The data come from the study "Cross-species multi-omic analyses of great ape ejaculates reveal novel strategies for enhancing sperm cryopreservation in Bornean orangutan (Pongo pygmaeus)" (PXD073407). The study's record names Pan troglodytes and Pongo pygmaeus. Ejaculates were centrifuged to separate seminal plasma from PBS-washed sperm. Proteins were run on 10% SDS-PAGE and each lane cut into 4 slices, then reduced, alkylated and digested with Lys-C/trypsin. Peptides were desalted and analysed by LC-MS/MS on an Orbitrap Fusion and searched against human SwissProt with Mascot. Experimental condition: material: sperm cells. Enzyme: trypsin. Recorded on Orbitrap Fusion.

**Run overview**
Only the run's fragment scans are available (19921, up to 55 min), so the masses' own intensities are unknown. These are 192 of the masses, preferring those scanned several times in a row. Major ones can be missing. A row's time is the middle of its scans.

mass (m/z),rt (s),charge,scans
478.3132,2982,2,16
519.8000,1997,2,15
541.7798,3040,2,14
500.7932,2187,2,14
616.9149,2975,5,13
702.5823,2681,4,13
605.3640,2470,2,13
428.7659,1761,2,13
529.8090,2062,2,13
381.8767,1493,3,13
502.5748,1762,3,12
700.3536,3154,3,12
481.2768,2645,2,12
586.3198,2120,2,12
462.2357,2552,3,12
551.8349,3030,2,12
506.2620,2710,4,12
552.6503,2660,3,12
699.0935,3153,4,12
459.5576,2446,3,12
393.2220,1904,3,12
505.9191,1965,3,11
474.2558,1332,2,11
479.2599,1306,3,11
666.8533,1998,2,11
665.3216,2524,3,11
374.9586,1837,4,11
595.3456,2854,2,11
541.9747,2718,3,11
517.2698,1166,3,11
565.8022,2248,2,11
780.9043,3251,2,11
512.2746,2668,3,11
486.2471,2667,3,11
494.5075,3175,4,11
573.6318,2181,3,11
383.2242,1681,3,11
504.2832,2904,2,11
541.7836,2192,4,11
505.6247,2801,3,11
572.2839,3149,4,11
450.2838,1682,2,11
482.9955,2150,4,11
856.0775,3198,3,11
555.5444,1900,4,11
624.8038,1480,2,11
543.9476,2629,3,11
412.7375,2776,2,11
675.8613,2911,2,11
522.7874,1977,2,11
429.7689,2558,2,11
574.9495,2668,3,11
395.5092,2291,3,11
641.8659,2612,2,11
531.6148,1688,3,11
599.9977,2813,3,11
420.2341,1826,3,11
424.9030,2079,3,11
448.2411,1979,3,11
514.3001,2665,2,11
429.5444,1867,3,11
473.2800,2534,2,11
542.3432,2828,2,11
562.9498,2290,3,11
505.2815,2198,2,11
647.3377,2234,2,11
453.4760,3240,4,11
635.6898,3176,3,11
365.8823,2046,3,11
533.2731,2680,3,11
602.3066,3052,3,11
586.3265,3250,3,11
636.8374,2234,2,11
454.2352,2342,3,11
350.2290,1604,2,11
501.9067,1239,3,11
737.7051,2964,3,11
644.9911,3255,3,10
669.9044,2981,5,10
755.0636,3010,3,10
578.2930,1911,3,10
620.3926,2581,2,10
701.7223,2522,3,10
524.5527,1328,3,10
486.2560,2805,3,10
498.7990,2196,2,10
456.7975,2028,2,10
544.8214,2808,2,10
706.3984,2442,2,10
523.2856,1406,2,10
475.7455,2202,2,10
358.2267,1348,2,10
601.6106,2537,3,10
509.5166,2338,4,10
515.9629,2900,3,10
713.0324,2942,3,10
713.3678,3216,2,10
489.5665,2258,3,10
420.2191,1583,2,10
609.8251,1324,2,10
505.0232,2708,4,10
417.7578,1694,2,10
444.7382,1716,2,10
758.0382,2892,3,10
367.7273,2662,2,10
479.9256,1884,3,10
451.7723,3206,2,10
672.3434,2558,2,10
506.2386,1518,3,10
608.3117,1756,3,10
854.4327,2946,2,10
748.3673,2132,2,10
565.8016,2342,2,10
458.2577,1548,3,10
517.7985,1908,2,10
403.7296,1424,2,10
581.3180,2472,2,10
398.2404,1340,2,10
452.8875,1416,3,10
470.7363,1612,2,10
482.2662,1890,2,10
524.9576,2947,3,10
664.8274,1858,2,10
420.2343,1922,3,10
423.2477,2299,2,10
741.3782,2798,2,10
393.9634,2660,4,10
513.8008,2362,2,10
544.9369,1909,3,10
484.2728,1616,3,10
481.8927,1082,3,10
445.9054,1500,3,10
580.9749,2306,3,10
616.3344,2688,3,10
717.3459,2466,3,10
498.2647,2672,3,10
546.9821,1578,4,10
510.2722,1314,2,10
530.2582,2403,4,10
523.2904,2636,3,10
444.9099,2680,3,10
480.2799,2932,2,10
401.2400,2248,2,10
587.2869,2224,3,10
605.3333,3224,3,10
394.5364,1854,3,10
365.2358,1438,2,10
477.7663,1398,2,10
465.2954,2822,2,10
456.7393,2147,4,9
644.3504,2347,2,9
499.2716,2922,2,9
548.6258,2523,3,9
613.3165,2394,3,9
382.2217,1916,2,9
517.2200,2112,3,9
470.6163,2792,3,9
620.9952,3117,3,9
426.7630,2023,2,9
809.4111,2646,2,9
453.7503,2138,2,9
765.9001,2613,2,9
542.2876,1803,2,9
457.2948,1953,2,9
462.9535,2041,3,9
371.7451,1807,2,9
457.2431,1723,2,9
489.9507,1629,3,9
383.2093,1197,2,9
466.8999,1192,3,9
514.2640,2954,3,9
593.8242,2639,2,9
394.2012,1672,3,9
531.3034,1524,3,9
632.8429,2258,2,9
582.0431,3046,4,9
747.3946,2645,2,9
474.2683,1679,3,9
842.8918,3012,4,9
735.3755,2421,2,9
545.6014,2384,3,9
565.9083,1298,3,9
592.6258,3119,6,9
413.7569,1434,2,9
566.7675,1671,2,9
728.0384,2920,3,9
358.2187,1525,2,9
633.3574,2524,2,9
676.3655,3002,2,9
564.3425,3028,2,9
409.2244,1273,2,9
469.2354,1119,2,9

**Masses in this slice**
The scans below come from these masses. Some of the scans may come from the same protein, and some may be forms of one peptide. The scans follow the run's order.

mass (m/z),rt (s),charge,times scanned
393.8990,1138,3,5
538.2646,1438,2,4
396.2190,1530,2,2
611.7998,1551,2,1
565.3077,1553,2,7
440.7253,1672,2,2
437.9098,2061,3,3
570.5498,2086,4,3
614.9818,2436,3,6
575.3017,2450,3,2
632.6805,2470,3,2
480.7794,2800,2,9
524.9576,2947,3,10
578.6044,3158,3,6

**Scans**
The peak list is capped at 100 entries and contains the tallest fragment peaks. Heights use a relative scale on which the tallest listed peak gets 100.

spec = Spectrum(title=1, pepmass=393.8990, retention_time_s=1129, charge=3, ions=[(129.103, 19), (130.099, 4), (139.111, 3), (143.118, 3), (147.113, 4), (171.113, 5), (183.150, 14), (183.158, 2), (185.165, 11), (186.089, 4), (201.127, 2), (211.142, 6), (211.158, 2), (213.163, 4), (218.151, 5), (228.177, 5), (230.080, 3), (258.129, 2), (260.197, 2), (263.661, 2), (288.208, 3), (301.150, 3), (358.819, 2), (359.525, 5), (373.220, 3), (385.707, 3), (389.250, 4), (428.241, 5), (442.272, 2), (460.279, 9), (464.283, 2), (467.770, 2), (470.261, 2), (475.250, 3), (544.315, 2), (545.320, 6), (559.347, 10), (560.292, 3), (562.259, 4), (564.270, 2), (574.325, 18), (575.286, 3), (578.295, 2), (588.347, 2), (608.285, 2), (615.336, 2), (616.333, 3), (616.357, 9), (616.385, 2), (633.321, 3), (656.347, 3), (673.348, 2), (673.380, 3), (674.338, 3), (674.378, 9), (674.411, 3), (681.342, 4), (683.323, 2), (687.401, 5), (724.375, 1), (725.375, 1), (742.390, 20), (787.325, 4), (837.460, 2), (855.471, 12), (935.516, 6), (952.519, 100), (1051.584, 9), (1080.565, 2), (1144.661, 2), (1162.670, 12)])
Best match: KVPLSEHTIR (very strong, 99%)
Marked peaks:
| m/z | ion |
|---|---|
| 288.208 | y2 +IR |
| 389.250 | y3 +T |
| 263.661 | y4++ +H |
| 742.390 | y6 +SE |
| 855.471 | y7 +L |
| 428.241 | y7++ |
| 952.519 | y8 +P |
| 1051.584 | y9 +V |
| 724.375 | y6-H2O |
| 725.375 | y6-NH3 |
| 837.460 | y7-H2O |
| 935.516 | y8-NH3 |
| 467.770 | y8-H2O++ |
| 211.142 | b2-NH3 |

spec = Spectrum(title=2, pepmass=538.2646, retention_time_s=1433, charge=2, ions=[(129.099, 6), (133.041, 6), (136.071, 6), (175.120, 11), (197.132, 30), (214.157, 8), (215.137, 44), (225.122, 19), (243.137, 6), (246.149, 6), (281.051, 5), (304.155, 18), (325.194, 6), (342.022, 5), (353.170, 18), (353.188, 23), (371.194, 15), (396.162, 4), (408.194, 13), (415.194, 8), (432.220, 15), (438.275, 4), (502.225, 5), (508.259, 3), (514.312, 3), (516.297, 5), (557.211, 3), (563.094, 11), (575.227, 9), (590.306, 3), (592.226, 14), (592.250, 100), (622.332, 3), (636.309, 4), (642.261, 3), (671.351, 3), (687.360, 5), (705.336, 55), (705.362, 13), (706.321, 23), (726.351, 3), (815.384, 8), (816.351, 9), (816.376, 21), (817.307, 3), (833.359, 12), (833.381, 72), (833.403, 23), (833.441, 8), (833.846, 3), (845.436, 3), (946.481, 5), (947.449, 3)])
Best match: EIQLC[Carbamidomethyl]QER (very strong, 99%)
Marked peaks:
| m/z | ion |
|---|---|
| 175.120 | y1 +R |
| 432.220 | y3 +QE |
| 592.250 | y4 +C[Carbamidomethyl] |
| 705.336 | y5 +L |
| 353.170 | y5++ |
| 833.403 | y6 +Q |
| 946.481 | y7 +I |
| 243.137 | b2 +EI |
| 371.194 | b3 +Q |
| 415.194 | y3-NH3 |
| 575.227 | y4-NH3 |
| 815.384 | y6-H2O |
| 816.376 | y6-NH3 |
| 408.194 | y6-H2O++ |
| 225.122 | b2-H2O |
| 353.188 | b3-H2O |
| 215.137 | a2 |

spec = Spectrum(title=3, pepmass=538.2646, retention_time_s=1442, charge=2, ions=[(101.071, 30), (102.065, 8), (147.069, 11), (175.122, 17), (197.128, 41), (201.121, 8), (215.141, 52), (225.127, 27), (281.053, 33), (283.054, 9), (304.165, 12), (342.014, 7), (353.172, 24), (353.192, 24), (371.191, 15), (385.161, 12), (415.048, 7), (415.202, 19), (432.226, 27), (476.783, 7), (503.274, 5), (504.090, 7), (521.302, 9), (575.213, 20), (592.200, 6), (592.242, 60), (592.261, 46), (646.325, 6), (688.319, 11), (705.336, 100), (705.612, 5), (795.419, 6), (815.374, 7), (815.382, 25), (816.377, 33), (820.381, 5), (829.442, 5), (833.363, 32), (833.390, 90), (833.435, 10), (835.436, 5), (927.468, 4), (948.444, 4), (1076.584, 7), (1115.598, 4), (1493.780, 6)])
Same precursor as scan 2 and at about the same time. The peaks in common include scan 2's b3, y1, y3, y4, y5, y5++ and y6.
Best match: EIQLC[Carbamidomethyl]QER (very strong, 99%)
Marked peaks:
| m/z | ion |
|---|---|
| 175.122 | y1 +R |
| 304.165 | y2 +E |
| 432.226 | y3 +Q |
| 592.242 | y4 +C[Carbamidomethyl] |
| 705.336 | y5 +L |
| 353.172 | y5++ |
| 833.390 | y6 +Q |
| 371.191 | b3 +EIQ |
| 575.213 | y4-NH3 |
| 688.319 | y5-NH3 |
| 815.382 | y6-H2O |
| 816.377 | y6-NH3 |
| 225.127 | b2-H2O |
| 215.141 | a2 |
| 101.071 | immonium Q |

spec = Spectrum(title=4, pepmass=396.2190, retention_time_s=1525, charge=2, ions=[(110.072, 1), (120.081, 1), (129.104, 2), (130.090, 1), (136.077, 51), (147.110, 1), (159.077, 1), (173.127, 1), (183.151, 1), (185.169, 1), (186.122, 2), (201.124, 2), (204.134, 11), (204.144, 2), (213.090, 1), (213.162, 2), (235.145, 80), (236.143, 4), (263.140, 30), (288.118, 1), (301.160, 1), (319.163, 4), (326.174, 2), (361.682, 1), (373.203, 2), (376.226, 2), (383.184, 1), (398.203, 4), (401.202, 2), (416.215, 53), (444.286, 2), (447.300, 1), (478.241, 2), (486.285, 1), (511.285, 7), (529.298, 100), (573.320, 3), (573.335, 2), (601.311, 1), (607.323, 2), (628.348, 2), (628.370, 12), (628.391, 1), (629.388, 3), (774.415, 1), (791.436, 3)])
Best match: YVLPDGK (very strong, 99%)
Marked peaks:
| m/z | ion |
|---|---|
| 204.134 | y2 +GK |
| 319.163 | y3 +D |
| 416.215 | y4 +P |
| 529.298 | y5 +L |
| 628.370 | y6 +V |
| 263.140 | b2 +YV |
| 376.226 | b3 +L |
| 129.104 | y1-H2O |
| 398.203 | y4-H2O |
| 511.285 | y5-H2O |
| 235.145 | a2 |
| 791.436 | precursor |
| 213.090 | int PD |
| 213.162 | int VL |
| 326.174 | int LPD |
| 136.077 | immonium Y |

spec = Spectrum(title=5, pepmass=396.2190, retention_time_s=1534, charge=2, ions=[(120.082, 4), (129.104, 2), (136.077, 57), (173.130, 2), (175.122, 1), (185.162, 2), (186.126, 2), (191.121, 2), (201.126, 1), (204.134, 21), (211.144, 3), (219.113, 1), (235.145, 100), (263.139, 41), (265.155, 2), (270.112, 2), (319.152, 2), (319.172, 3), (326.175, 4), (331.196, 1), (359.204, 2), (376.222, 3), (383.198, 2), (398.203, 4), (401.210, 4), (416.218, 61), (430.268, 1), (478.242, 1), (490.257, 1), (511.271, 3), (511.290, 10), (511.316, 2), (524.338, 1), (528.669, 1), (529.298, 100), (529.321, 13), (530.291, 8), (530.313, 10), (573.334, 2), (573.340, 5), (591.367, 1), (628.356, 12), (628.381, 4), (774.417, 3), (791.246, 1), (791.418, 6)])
Same precursor as scan 4 and at about the same time. Shared peaks include that scan's b2, b3, y2, y4 and y5.
Best match: YVLPDGK (strong, 95%)
Marked peaks:
| m/z | ion |
|---|---|
| 204.134 | y2 +GK |
| 416.218 | y4 +PD |
| 529.298 | y5 +L |
| 265.155 | y5++ |
| 263.139 | b2 +YV |
| 376.222 | b3 +L |
| 186.126 | y2-H2O |
| 398.203 | y4-H2O |
| 511.290 | y5-H2O |
| 235.145 | a2 |
| 211.144 | int LP |
| 136.077 | immonium Y |

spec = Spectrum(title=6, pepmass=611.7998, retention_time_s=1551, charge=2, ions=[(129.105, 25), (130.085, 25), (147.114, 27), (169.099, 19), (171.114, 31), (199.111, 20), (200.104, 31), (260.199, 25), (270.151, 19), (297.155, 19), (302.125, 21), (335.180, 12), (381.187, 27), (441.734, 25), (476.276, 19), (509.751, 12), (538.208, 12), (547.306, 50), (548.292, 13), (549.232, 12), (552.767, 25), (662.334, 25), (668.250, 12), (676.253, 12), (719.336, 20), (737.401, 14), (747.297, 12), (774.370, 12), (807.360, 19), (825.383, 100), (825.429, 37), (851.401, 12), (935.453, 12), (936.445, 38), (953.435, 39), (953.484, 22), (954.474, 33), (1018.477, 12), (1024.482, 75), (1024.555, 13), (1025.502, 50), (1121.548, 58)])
Best match: TPAQYDASELK (very strong, 99%)
Marked peaks:
| m/z | ion |
|---|---|
| 147.114 | y1 +K |
| 260.199 | y2 +L |
| 476.276 | y4 +SE |
| 547.306 | y5 +A |
| 662.334 | y6 +D |
| 825.383 | y7 +Y |
| 1024.482 | y9 +AQ |
| 1121.548 | y10 +P |
| 199.111 | b2 +TP |
| 130.085 | y1-NH3 |
| 935.453 | y8-H2O |
| 936.445 | y8-NH3 |
| 552.767 | y10-NH3++ |
| 171.114 | a2 |
| 169.099 | int PA |
| 200.104 | int AQ |
| 297.155 | int PAQ |

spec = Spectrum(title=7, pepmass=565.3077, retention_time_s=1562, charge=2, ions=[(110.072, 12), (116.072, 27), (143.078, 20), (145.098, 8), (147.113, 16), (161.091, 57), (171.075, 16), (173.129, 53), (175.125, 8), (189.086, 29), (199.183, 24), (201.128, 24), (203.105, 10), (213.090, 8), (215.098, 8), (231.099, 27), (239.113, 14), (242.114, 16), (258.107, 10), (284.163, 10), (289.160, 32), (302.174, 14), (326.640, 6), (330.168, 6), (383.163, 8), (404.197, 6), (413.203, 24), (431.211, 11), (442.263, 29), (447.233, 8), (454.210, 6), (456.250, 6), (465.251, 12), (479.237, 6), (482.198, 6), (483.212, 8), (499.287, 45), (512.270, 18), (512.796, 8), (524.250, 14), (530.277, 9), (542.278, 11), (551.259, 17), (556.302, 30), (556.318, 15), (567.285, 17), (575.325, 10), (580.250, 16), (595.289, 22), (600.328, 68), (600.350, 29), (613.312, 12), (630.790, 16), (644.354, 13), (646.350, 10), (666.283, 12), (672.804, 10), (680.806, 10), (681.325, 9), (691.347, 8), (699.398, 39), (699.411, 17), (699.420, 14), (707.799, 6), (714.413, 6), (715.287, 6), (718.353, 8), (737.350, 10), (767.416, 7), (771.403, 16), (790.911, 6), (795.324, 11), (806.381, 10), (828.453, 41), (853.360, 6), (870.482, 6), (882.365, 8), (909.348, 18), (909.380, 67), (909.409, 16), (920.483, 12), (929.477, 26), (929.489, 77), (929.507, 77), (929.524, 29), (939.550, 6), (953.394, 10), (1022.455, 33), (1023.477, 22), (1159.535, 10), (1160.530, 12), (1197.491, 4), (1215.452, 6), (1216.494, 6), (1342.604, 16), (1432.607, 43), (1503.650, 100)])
Best match: SLTEVTGPPTK (very strong, 99%)
Marked peaks:
| m/z | ion |
|---|---|
| 147.113 | y1 +K |
| 442.263 | y4 +PPT |
| 499.287 | y5 +G |
| 600.328 | y6 +T |
| 699.398 | y7 +V |
| 828.453 | y8 +E |
| 929.489 | y9 +T |
| 465.251 | y9++ |
| 302.174 | b3 +SLT |
| 431.211 | b4 +E |
| 530.277 | b5 +V |
| 456.250 | y9-H2O++ |
| 512.796 | y10-H2O++ |
| 284.163 | b3-H2O |
| 413.203 | b4-H2O |
| 512.270 | b5-H2O |
| 613.312 | b6-H2O |
| 173.129 | a2 |
| 556.302 | precursor-H2O++ |

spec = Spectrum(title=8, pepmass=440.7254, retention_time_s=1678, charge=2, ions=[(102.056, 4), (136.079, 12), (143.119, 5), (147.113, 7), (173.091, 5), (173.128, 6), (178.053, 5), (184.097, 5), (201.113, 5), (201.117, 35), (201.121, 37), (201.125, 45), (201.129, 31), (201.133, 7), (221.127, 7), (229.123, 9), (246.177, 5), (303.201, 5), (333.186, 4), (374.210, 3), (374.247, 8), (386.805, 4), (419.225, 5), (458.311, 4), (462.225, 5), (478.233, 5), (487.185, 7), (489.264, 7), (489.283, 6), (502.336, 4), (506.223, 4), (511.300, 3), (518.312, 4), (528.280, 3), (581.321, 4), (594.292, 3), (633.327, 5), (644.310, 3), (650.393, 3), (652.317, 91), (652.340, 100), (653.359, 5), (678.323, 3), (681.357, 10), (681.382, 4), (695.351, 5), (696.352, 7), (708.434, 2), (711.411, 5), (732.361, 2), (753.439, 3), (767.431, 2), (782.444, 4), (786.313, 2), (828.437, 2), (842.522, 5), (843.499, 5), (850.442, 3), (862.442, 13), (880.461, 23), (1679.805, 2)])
Best match: DLYDAGVK (strong, 85%)
Marked peaks:
| m/z | ion |
|---|---|
| 147.113 | y1 +K |
| 246.177 | y2 +V |
| 303.201 | y3 +G |
| 374.247 | y4 +A |
| 489.264 | y5 +D |
| 652.340 | y6 +Y |
| 229.123 | b2 +DL |
| 374.210 | y7-H2O++ |
| 201.125 | a2 |

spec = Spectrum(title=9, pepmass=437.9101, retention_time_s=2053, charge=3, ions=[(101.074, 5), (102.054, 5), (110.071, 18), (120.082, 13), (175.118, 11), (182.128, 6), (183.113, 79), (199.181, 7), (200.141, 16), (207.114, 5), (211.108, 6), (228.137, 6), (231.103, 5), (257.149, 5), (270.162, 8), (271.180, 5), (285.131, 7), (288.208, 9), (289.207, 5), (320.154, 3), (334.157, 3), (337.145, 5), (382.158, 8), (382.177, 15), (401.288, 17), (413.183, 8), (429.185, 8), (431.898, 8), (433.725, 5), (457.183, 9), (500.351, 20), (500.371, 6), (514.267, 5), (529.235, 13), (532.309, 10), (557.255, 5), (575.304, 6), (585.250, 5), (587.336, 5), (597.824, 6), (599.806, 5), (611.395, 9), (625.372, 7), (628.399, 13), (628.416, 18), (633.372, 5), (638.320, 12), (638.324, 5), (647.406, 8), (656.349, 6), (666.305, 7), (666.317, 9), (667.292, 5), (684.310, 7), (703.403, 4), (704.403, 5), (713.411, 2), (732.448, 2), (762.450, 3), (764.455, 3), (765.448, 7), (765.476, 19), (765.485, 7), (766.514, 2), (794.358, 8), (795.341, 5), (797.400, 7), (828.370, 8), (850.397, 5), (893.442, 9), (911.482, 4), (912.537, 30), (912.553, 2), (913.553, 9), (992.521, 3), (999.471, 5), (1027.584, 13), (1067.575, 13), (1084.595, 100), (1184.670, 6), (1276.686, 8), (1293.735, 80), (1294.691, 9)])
Best match: QVGDFHQVIIR (very strong, 99%)
Marked peaks:
| m/z | ion |
|---|---|
| 175.118 | y1 +R |
| 288.208 | y2 +I |
| 401.288 | y3 +I |
| 500.351 | y4 +V |
| 628.416 | y5 +Q |
| 765.476 | y6 +H |
| 912.537 | y7 +F |
| 1027.584 | y8 +D |
| 1084.595 | y9 +G |
| 228.137 | b2 +QV |
| 684.310 | b6 |
| 271.180 | y2-NH3 |
| 611.395 | y5-NH3 |
| 1067.575 | y9-NH3 |
| 211.108 | b2-NH3 |
| 382.177 | b4-H2O |
| 529.235 | b5-H2O |
| 666.305 | b6-H2O |
| 667.292 | b6-NH3 |
| 794.358 | b7-H2O |
| 795.341 | b7-NH3 |
| 893.442 | b8-H2O |
| 200.141 | a2 |
| 431.898 | precursor-H2O+++ |
| 457.183 | int GDFH |
| 110.071 | immonium H |
| 120.082 | immonium F |

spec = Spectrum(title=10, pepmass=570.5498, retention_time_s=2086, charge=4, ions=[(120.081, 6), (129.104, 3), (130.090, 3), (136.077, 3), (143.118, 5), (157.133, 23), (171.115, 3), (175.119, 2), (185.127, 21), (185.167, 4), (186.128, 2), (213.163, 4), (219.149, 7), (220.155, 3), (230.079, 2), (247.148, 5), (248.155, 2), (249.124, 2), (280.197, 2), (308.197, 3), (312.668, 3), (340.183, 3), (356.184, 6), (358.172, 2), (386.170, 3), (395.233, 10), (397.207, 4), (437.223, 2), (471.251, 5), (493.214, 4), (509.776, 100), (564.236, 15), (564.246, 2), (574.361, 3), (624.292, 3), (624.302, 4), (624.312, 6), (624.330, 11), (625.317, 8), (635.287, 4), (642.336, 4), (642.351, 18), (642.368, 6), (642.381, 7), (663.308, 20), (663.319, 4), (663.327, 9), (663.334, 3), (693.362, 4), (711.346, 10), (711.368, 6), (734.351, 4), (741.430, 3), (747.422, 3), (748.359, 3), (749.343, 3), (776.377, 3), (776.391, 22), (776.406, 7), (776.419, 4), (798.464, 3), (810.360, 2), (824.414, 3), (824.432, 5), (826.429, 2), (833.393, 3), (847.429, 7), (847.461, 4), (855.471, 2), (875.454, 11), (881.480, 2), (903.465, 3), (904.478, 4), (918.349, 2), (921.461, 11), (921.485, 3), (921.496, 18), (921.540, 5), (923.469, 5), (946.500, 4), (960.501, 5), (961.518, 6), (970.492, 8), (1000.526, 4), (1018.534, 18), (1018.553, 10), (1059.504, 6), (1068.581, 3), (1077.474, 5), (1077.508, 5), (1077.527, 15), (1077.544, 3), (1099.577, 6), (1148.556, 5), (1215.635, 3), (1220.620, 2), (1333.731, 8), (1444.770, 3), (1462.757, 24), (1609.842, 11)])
Best match: IAPEEHAVLVSDPPLSPHTNR (very strong, 99%)
Marked peaks:
| m/z | ion |
|---|---|
| 175.119 | y1 +R |
| 624.330 | y5 |
| 312.668 | y5++ |
| 711.346 | y6 +S |
| 356.184 | y6++ |
| 824.432 | y7 +L |
| 921.485 | y8 +P |
| 1018.534 | y9 +P |
| 509.776 | y9++ |
| 340.183 | y9+++ |
| 1220.620 | y11 +SD |
| 185.127 | b2 +IA |
| 748.359 | b7 |
| 847.429 | b8 +V |
| 960.501 | b9 +L |
| 903.465 | y8-H2O |
| 904.478 | y8-NH3 |
| 1000.526 | y9-H2O |
| 157.133 | a2 |
| 308.197 | int PPL |
| 564.236 | int PEEHA |
| 663.308 | int PEEHAV |

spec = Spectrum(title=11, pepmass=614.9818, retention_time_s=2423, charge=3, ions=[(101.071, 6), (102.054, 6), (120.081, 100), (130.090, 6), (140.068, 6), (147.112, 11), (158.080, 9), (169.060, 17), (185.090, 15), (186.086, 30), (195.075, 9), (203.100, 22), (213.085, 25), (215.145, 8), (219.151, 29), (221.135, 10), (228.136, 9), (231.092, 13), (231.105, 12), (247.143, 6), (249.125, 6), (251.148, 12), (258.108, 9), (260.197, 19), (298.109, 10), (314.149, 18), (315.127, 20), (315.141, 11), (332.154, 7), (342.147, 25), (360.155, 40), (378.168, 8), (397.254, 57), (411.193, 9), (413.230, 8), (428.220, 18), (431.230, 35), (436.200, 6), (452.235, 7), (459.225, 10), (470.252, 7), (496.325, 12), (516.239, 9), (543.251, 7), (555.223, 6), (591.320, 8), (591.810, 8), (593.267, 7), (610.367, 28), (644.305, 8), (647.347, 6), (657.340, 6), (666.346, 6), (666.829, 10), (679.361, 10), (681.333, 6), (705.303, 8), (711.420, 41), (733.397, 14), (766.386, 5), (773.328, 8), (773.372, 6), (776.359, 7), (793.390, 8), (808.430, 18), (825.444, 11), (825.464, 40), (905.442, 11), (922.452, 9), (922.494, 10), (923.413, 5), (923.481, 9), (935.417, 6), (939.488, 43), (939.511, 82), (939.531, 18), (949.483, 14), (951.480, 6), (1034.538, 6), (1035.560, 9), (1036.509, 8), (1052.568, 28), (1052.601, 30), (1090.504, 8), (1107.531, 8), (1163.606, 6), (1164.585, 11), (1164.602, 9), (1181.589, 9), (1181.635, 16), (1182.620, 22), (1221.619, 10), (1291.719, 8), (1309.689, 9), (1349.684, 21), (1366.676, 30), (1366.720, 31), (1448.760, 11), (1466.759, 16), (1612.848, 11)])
Best match: ETFVGQELNNTNVHLK (very strong, 99%)
Marked peaks:
| m/z | ion |
|---|---|
| 147.112 | y1 +K |
| 260.197 | y2 +L |
| 397.254 | y3 +H |
| 496.325 | y4 +V |
| 610.367 | y5 +N |
| 711.420 | y6 +T |
| 825.464 | y7 +N |
| 413.230 | y7++ |
| 939.511 | y8 +N |
| 470.252 | y8++ |
| 1052.601 | y9 +L |
| 1181.635 | y10 +E |
| 591.320 | y10++ |
| 1309.689 | y11 +Q |
| 1366.720 | y12 +G |
| 733.397 | y13++ +V |
| 1612.848 | y14 +F |
| 378.168 | b3 +ETF |
| 808.430 | y7-NH3 |
| 1035.560 | y9-NH3 |
| 1163.606 | y10-H2O |
| 1164.602 | y10-NH3 |
| 1349.684 | y12-NH3 |
| 1448.760 | y13-NH3 |
| 213.085 | b2-H2O |
| 360.155 | b3-H2O |
| 459.225 | b4-H2O |
| 516.239 | b5-H2O |
| 644.305 | b6-H2O |
| 102.054 | a1 |
| 203.100 | a2 |
| 186.086 | int GQ |
| 219.151 | int FV-CO |
| 228.136 | int LN |
| 247.143 | int FV |
| 249.125 | int TF |
| 258.108 | int QE |
| 101.071 | immonium Q |
| 120.081 | immonium F |

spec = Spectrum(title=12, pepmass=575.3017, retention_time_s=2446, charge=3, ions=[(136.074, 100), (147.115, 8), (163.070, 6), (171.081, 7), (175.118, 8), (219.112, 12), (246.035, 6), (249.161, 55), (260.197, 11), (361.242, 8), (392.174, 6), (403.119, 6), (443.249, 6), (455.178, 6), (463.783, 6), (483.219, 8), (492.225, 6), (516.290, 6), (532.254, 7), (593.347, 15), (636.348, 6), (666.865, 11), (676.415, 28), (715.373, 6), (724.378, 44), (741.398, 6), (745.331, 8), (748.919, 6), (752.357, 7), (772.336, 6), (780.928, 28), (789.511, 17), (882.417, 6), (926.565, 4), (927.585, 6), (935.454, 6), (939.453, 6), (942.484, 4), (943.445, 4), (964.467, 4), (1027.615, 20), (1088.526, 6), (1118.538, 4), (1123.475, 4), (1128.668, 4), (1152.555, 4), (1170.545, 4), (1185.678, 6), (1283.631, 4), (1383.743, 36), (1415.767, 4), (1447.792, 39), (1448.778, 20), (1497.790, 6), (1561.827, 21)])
Best match: YLDM[Oxidation]GTTHITLTTLK (very strong, 99%)
Marked peaks:
| m/z | ion |
|---|---|
| 147.115 | y1 +K |
| 260.197 | y2 +L |
| 361.242 | y3 +T |
| 676.415 | y6 +TLT |
| 789.511 | y7 +I |
| 926.565 | y8 +H |
| 463.783 | y8++ |
| 1027.615 | y9 +T |
| 1128.668 | y10 +T |
| 1185.678 | y11 +G |
| 593.347 | y11++ |
| 666.865 | y12++ +M[Oxidation] |
| 724.378 | y13++ +D |
| 780.928 | y14++ +L |
| 392.174 | b3 +YLD |
| 1383.743 | y13-CH4SO |
| 715.373 | y13-H2O++ |
| 748.919 | y14-CH4SO++ |
| 249.161 | a2 |
| 136.074 | immonium Y |

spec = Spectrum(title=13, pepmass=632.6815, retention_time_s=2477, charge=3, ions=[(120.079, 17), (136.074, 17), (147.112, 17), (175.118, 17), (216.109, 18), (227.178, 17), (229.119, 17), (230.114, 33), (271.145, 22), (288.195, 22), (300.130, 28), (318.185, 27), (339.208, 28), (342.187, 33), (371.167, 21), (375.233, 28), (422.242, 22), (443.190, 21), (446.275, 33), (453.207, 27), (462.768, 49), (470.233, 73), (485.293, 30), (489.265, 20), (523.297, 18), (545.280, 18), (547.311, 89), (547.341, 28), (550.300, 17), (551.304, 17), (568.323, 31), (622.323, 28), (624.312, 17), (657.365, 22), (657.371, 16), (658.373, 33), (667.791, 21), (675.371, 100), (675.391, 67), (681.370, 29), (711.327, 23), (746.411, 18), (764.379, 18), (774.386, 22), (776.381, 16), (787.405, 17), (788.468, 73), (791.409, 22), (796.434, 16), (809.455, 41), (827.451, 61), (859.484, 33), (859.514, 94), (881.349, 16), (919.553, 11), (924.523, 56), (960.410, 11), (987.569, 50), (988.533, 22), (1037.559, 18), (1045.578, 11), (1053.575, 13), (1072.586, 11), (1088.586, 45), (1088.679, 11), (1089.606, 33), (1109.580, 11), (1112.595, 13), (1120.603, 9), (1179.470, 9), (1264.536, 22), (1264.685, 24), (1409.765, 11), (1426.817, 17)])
Best match: VGNQAPLQTQALQTASLR (very strong, 99%)
Marked peaks:
| m/z | ion |
|---|---|
| 175.118 | y1 +R |
| 375.233 | y3 +SL |
| 446.275 | y4 +A |
| 547.311 | y5 +T |
| 675.371 | y6 +Q |
| 788.468 | y7 +L |
| 859.514 | y8 +A |
| 987.569 | y9 +Q |
| 1088.586 | y10 +T |
| 1426.817 | y13 +PLQ |
| 271.145 | b3 +VGN |
| 470.233 | b5 +QA |
| 657.365 | y6-H2O |
| 1409.765 | y13-NH3 |
| 453.207 | b5-NH3 |
| 791.409 | b8-NH3 |
| 300.130 | int GNQ |
| 371.167 | int GNQA |

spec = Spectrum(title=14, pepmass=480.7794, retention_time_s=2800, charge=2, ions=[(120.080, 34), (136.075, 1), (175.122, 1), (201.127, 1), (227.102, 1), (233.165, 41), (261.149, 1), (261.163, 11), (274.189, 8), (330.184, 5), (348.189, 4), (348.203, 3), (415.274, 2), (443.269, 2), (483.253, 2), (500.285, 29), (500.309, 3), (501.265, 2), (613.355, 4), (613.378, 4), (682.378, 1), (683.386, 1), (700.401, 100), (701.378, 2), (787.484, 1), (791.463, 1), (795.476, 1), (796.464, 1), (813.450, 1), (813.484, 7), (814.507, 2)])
Best match: FLSLPEVR (very strong, 99%)
Marked peaks:
| m/z | ion |
|---|---|
| 175.122 | y1 +R |
| 274.189 | y2 +V |
| 500.285 | y4 +PE |
| 613.378 | y5 +L |
| 700.401 | y6 +S |
| 813.484 | y7 +L |
| 261.163 | b2 +FL |
| 348.189 | b3 +S |
| 483.253 | y4-NH3 |
| 682.378 | y6-H2O |
| 683.386 | y6-NH3 |
| 795.476 | y7-H2O |
| 796.464 | y7-NH3 |
| 330.184 | b3-H2O |
| 443.269 | b4-H2O |
| 233.165 | a2 |
| 227.102 | int PE |
| 120.080 | immonium F |

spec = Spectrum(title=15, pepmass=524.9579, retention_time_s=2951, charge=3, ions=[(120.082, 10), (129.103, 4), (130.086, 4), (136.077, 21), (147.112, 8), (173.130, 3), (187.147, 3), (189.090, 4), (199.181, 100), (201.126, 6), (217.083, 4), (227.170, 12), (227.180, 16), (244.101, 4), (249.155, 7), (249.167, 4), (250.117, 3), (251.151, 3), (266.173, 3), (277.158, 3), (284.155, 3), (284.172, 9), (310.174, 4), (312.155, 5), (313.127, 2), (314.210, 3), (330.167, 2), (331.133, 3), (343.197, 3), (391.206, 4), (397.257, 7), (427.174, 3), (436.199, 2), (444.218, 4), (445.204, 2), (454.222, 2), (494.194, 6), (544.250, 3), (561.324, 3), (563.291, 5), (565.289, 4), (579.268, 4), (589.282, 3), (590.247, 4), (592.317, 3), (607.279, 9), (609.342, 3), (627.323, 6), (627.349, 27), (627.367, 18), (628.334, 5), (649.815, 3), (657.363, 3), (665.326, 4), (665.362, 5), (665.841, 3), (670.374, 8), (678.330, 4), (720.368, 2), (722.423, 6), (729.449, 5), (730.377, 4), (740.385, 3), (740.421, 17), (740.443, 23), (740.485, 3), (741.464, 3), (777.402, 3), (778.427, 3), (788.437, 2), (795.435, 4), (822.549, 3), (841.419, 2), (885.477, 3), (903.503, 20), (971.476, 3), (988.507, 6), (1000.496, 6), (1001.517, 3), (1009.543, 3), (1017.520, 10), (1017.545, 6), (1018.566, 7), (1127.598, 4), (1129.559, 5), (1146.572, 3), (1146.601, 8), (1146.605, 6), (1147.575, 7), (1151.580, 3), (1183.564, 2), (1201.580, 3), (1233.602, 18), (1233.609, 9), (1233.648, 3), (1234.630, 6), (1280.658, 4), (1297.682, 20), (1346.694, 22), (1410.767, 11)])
Best match: LILSENYLTELHK (very strong, 99%)
Marked peaks:
| m/z | ion |
|---|---|
| 147.112 | y1 +K |
| 284.172 | y2 +H |
| 397.257 | y3 +L |
| 627.349 | y5 +TE |
| 740.421 | y6 +L |
| 903.503 | y7 +Y |
| 1017.545 | y8 +N |
| 1146.572 | y9 +E |
| 1233.609 | y10 +S |
| 1346.694 | y11 +L |
| 670.374 | b6 |
| 129.103 | y1-H2O |
| 130.086 | y1-NH3 |
| 609.342 | y5-H2O |
| 722.423 | y6-H2O |
| 885.477 | y7-H2O |
| 1000.496 | y8-NH3 |
| 1129.559 | y9-NH3 |
| 565.289 | y9-NH3++ |
| 665.326 | y11-NH3++ |
| 199.181 | a2 |
| 217.083 | int SE |
| 251.151 | int LH |
| 312.155 | int LSE-H2O |
| 314.210 | int ILS |
| 330.167 | int LSE |
| 136.077 | immonium Y |

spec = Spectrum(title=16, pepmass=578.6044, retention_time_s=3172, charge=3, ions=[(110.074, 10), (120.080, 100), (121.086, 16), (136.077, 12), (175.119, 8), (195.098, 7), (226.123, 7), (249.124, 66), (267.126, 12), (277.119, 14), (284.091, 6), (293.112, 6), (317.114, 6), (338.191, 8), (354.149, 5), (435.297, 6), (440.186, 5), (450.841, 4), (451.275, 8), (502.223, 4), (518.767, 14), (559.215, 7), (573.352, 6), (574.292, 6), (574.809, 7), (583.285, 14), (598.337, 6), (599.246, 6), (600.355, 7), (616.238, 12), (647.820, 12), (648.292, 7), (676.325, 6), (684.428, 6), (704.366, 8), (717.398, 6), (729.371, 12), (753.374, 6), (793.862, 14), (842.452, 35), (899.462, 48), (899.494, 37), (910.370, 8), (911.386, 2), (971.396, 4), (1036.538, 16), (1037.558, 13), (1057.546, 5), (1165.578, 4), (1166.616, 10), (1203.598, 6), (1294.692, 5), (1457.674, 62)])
Best match: FEYEEHGPFFLYR (very strong, 99%)
Marked peaks:
| m/z | ion |
|---|---|
| 175.119 | y1 +R |
| 451.275 | y3 +LY |
| 598.337 | y4 +F |
| 842.452 | y6 +PF |
| 899.462 | y7 +G |
| 1036.538 | y8 +H |
| 518.767 | y8++ |
| 1165.578 | y9 +E |
| 583.285 | y9++ |
| 647.820 | y10++ +E |
| 1457.674 | y11 +Y |
| 793.862 | y12++ +E |
| 277.119 | b2 +FE |
| 440.186 | b3 +Y |
| 574.292 | y9-H2O++ |
| 971.396 | b8-H2O |
| 249.124 | a2 |
| 293.112 | int EY |
| 559.215 | int YEEH |
| 120.080 | immonium F |
| 136.077 | immonium Y |

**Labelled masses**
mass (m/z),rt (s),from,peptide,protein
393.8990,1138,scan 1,KVPLSEHTIR,ACTL7A
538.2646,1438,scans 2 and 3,EIQLC[Carbamidomethyl]QER,ACTL7A
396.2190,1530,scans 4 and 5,YVLPDGK,ACTL7A
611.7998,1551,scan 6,TPAQYDASELK,ANXA2
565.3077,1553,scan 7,SLTEVTGPPTK,LRRC37B isoform 1 (A0A2J8LIS4)
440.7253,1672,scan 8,DLYDAGVK,ANXA2
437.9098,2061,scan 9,QVGDFHQVIIR,CPVL
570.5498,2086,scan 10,IAPEEHAVLVSDPPLSPHTNR,ACTL7A
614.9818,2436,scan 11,ETFVGQELNNTNVHLK,ACTL7A
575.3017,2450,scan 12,YLDM[Oxidation]GTTHITLTTLK,LRRC37B isoform 1 (A0A2J8LIS4)
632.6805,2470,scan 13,VGNQAPLQTQALQTASLR,ACTL7A
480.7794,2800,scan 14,FLSLPEVR,CPVL
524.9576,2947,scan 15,LILSENYLTELHK,a variant or close relative of LRRC37B isoform 1 (A0A2J8LIS4)
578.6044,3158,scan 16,FEYEEHGPFFLYR,ACTL7A

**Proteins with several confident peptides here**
- Scans 1, 2, 3, 4, 5, 10, 11, 13 and 16: 7 peptides of Actin-like protein 7A (ACTL7A, G2HJP5, Pan troglodytes). These scans cover residues 17-34, 115-130, 160-180, 291-315 and 420-432 of its 435 residues.
- Scans 6 and 8: 2 peptides of Annexin (ANXA2, A0A2I3T5H8, Pan troglodytes). These scans cover residues 123-133 and 215-222 of its 357 residues.
- Scans 7, 12 and 15: 3 peptides of LRRC37B isoform 1 (CK820_G0028539, A0A2J8LIS4, Pan troglodytes) or of its close relatives.
- Scans 9 and 14: 2 peptides of Carboxypeptidase (CPVL, G2HHC5, Pan troglodytes). These scans cover residues 332-339 and 434-444 of its 476 residues.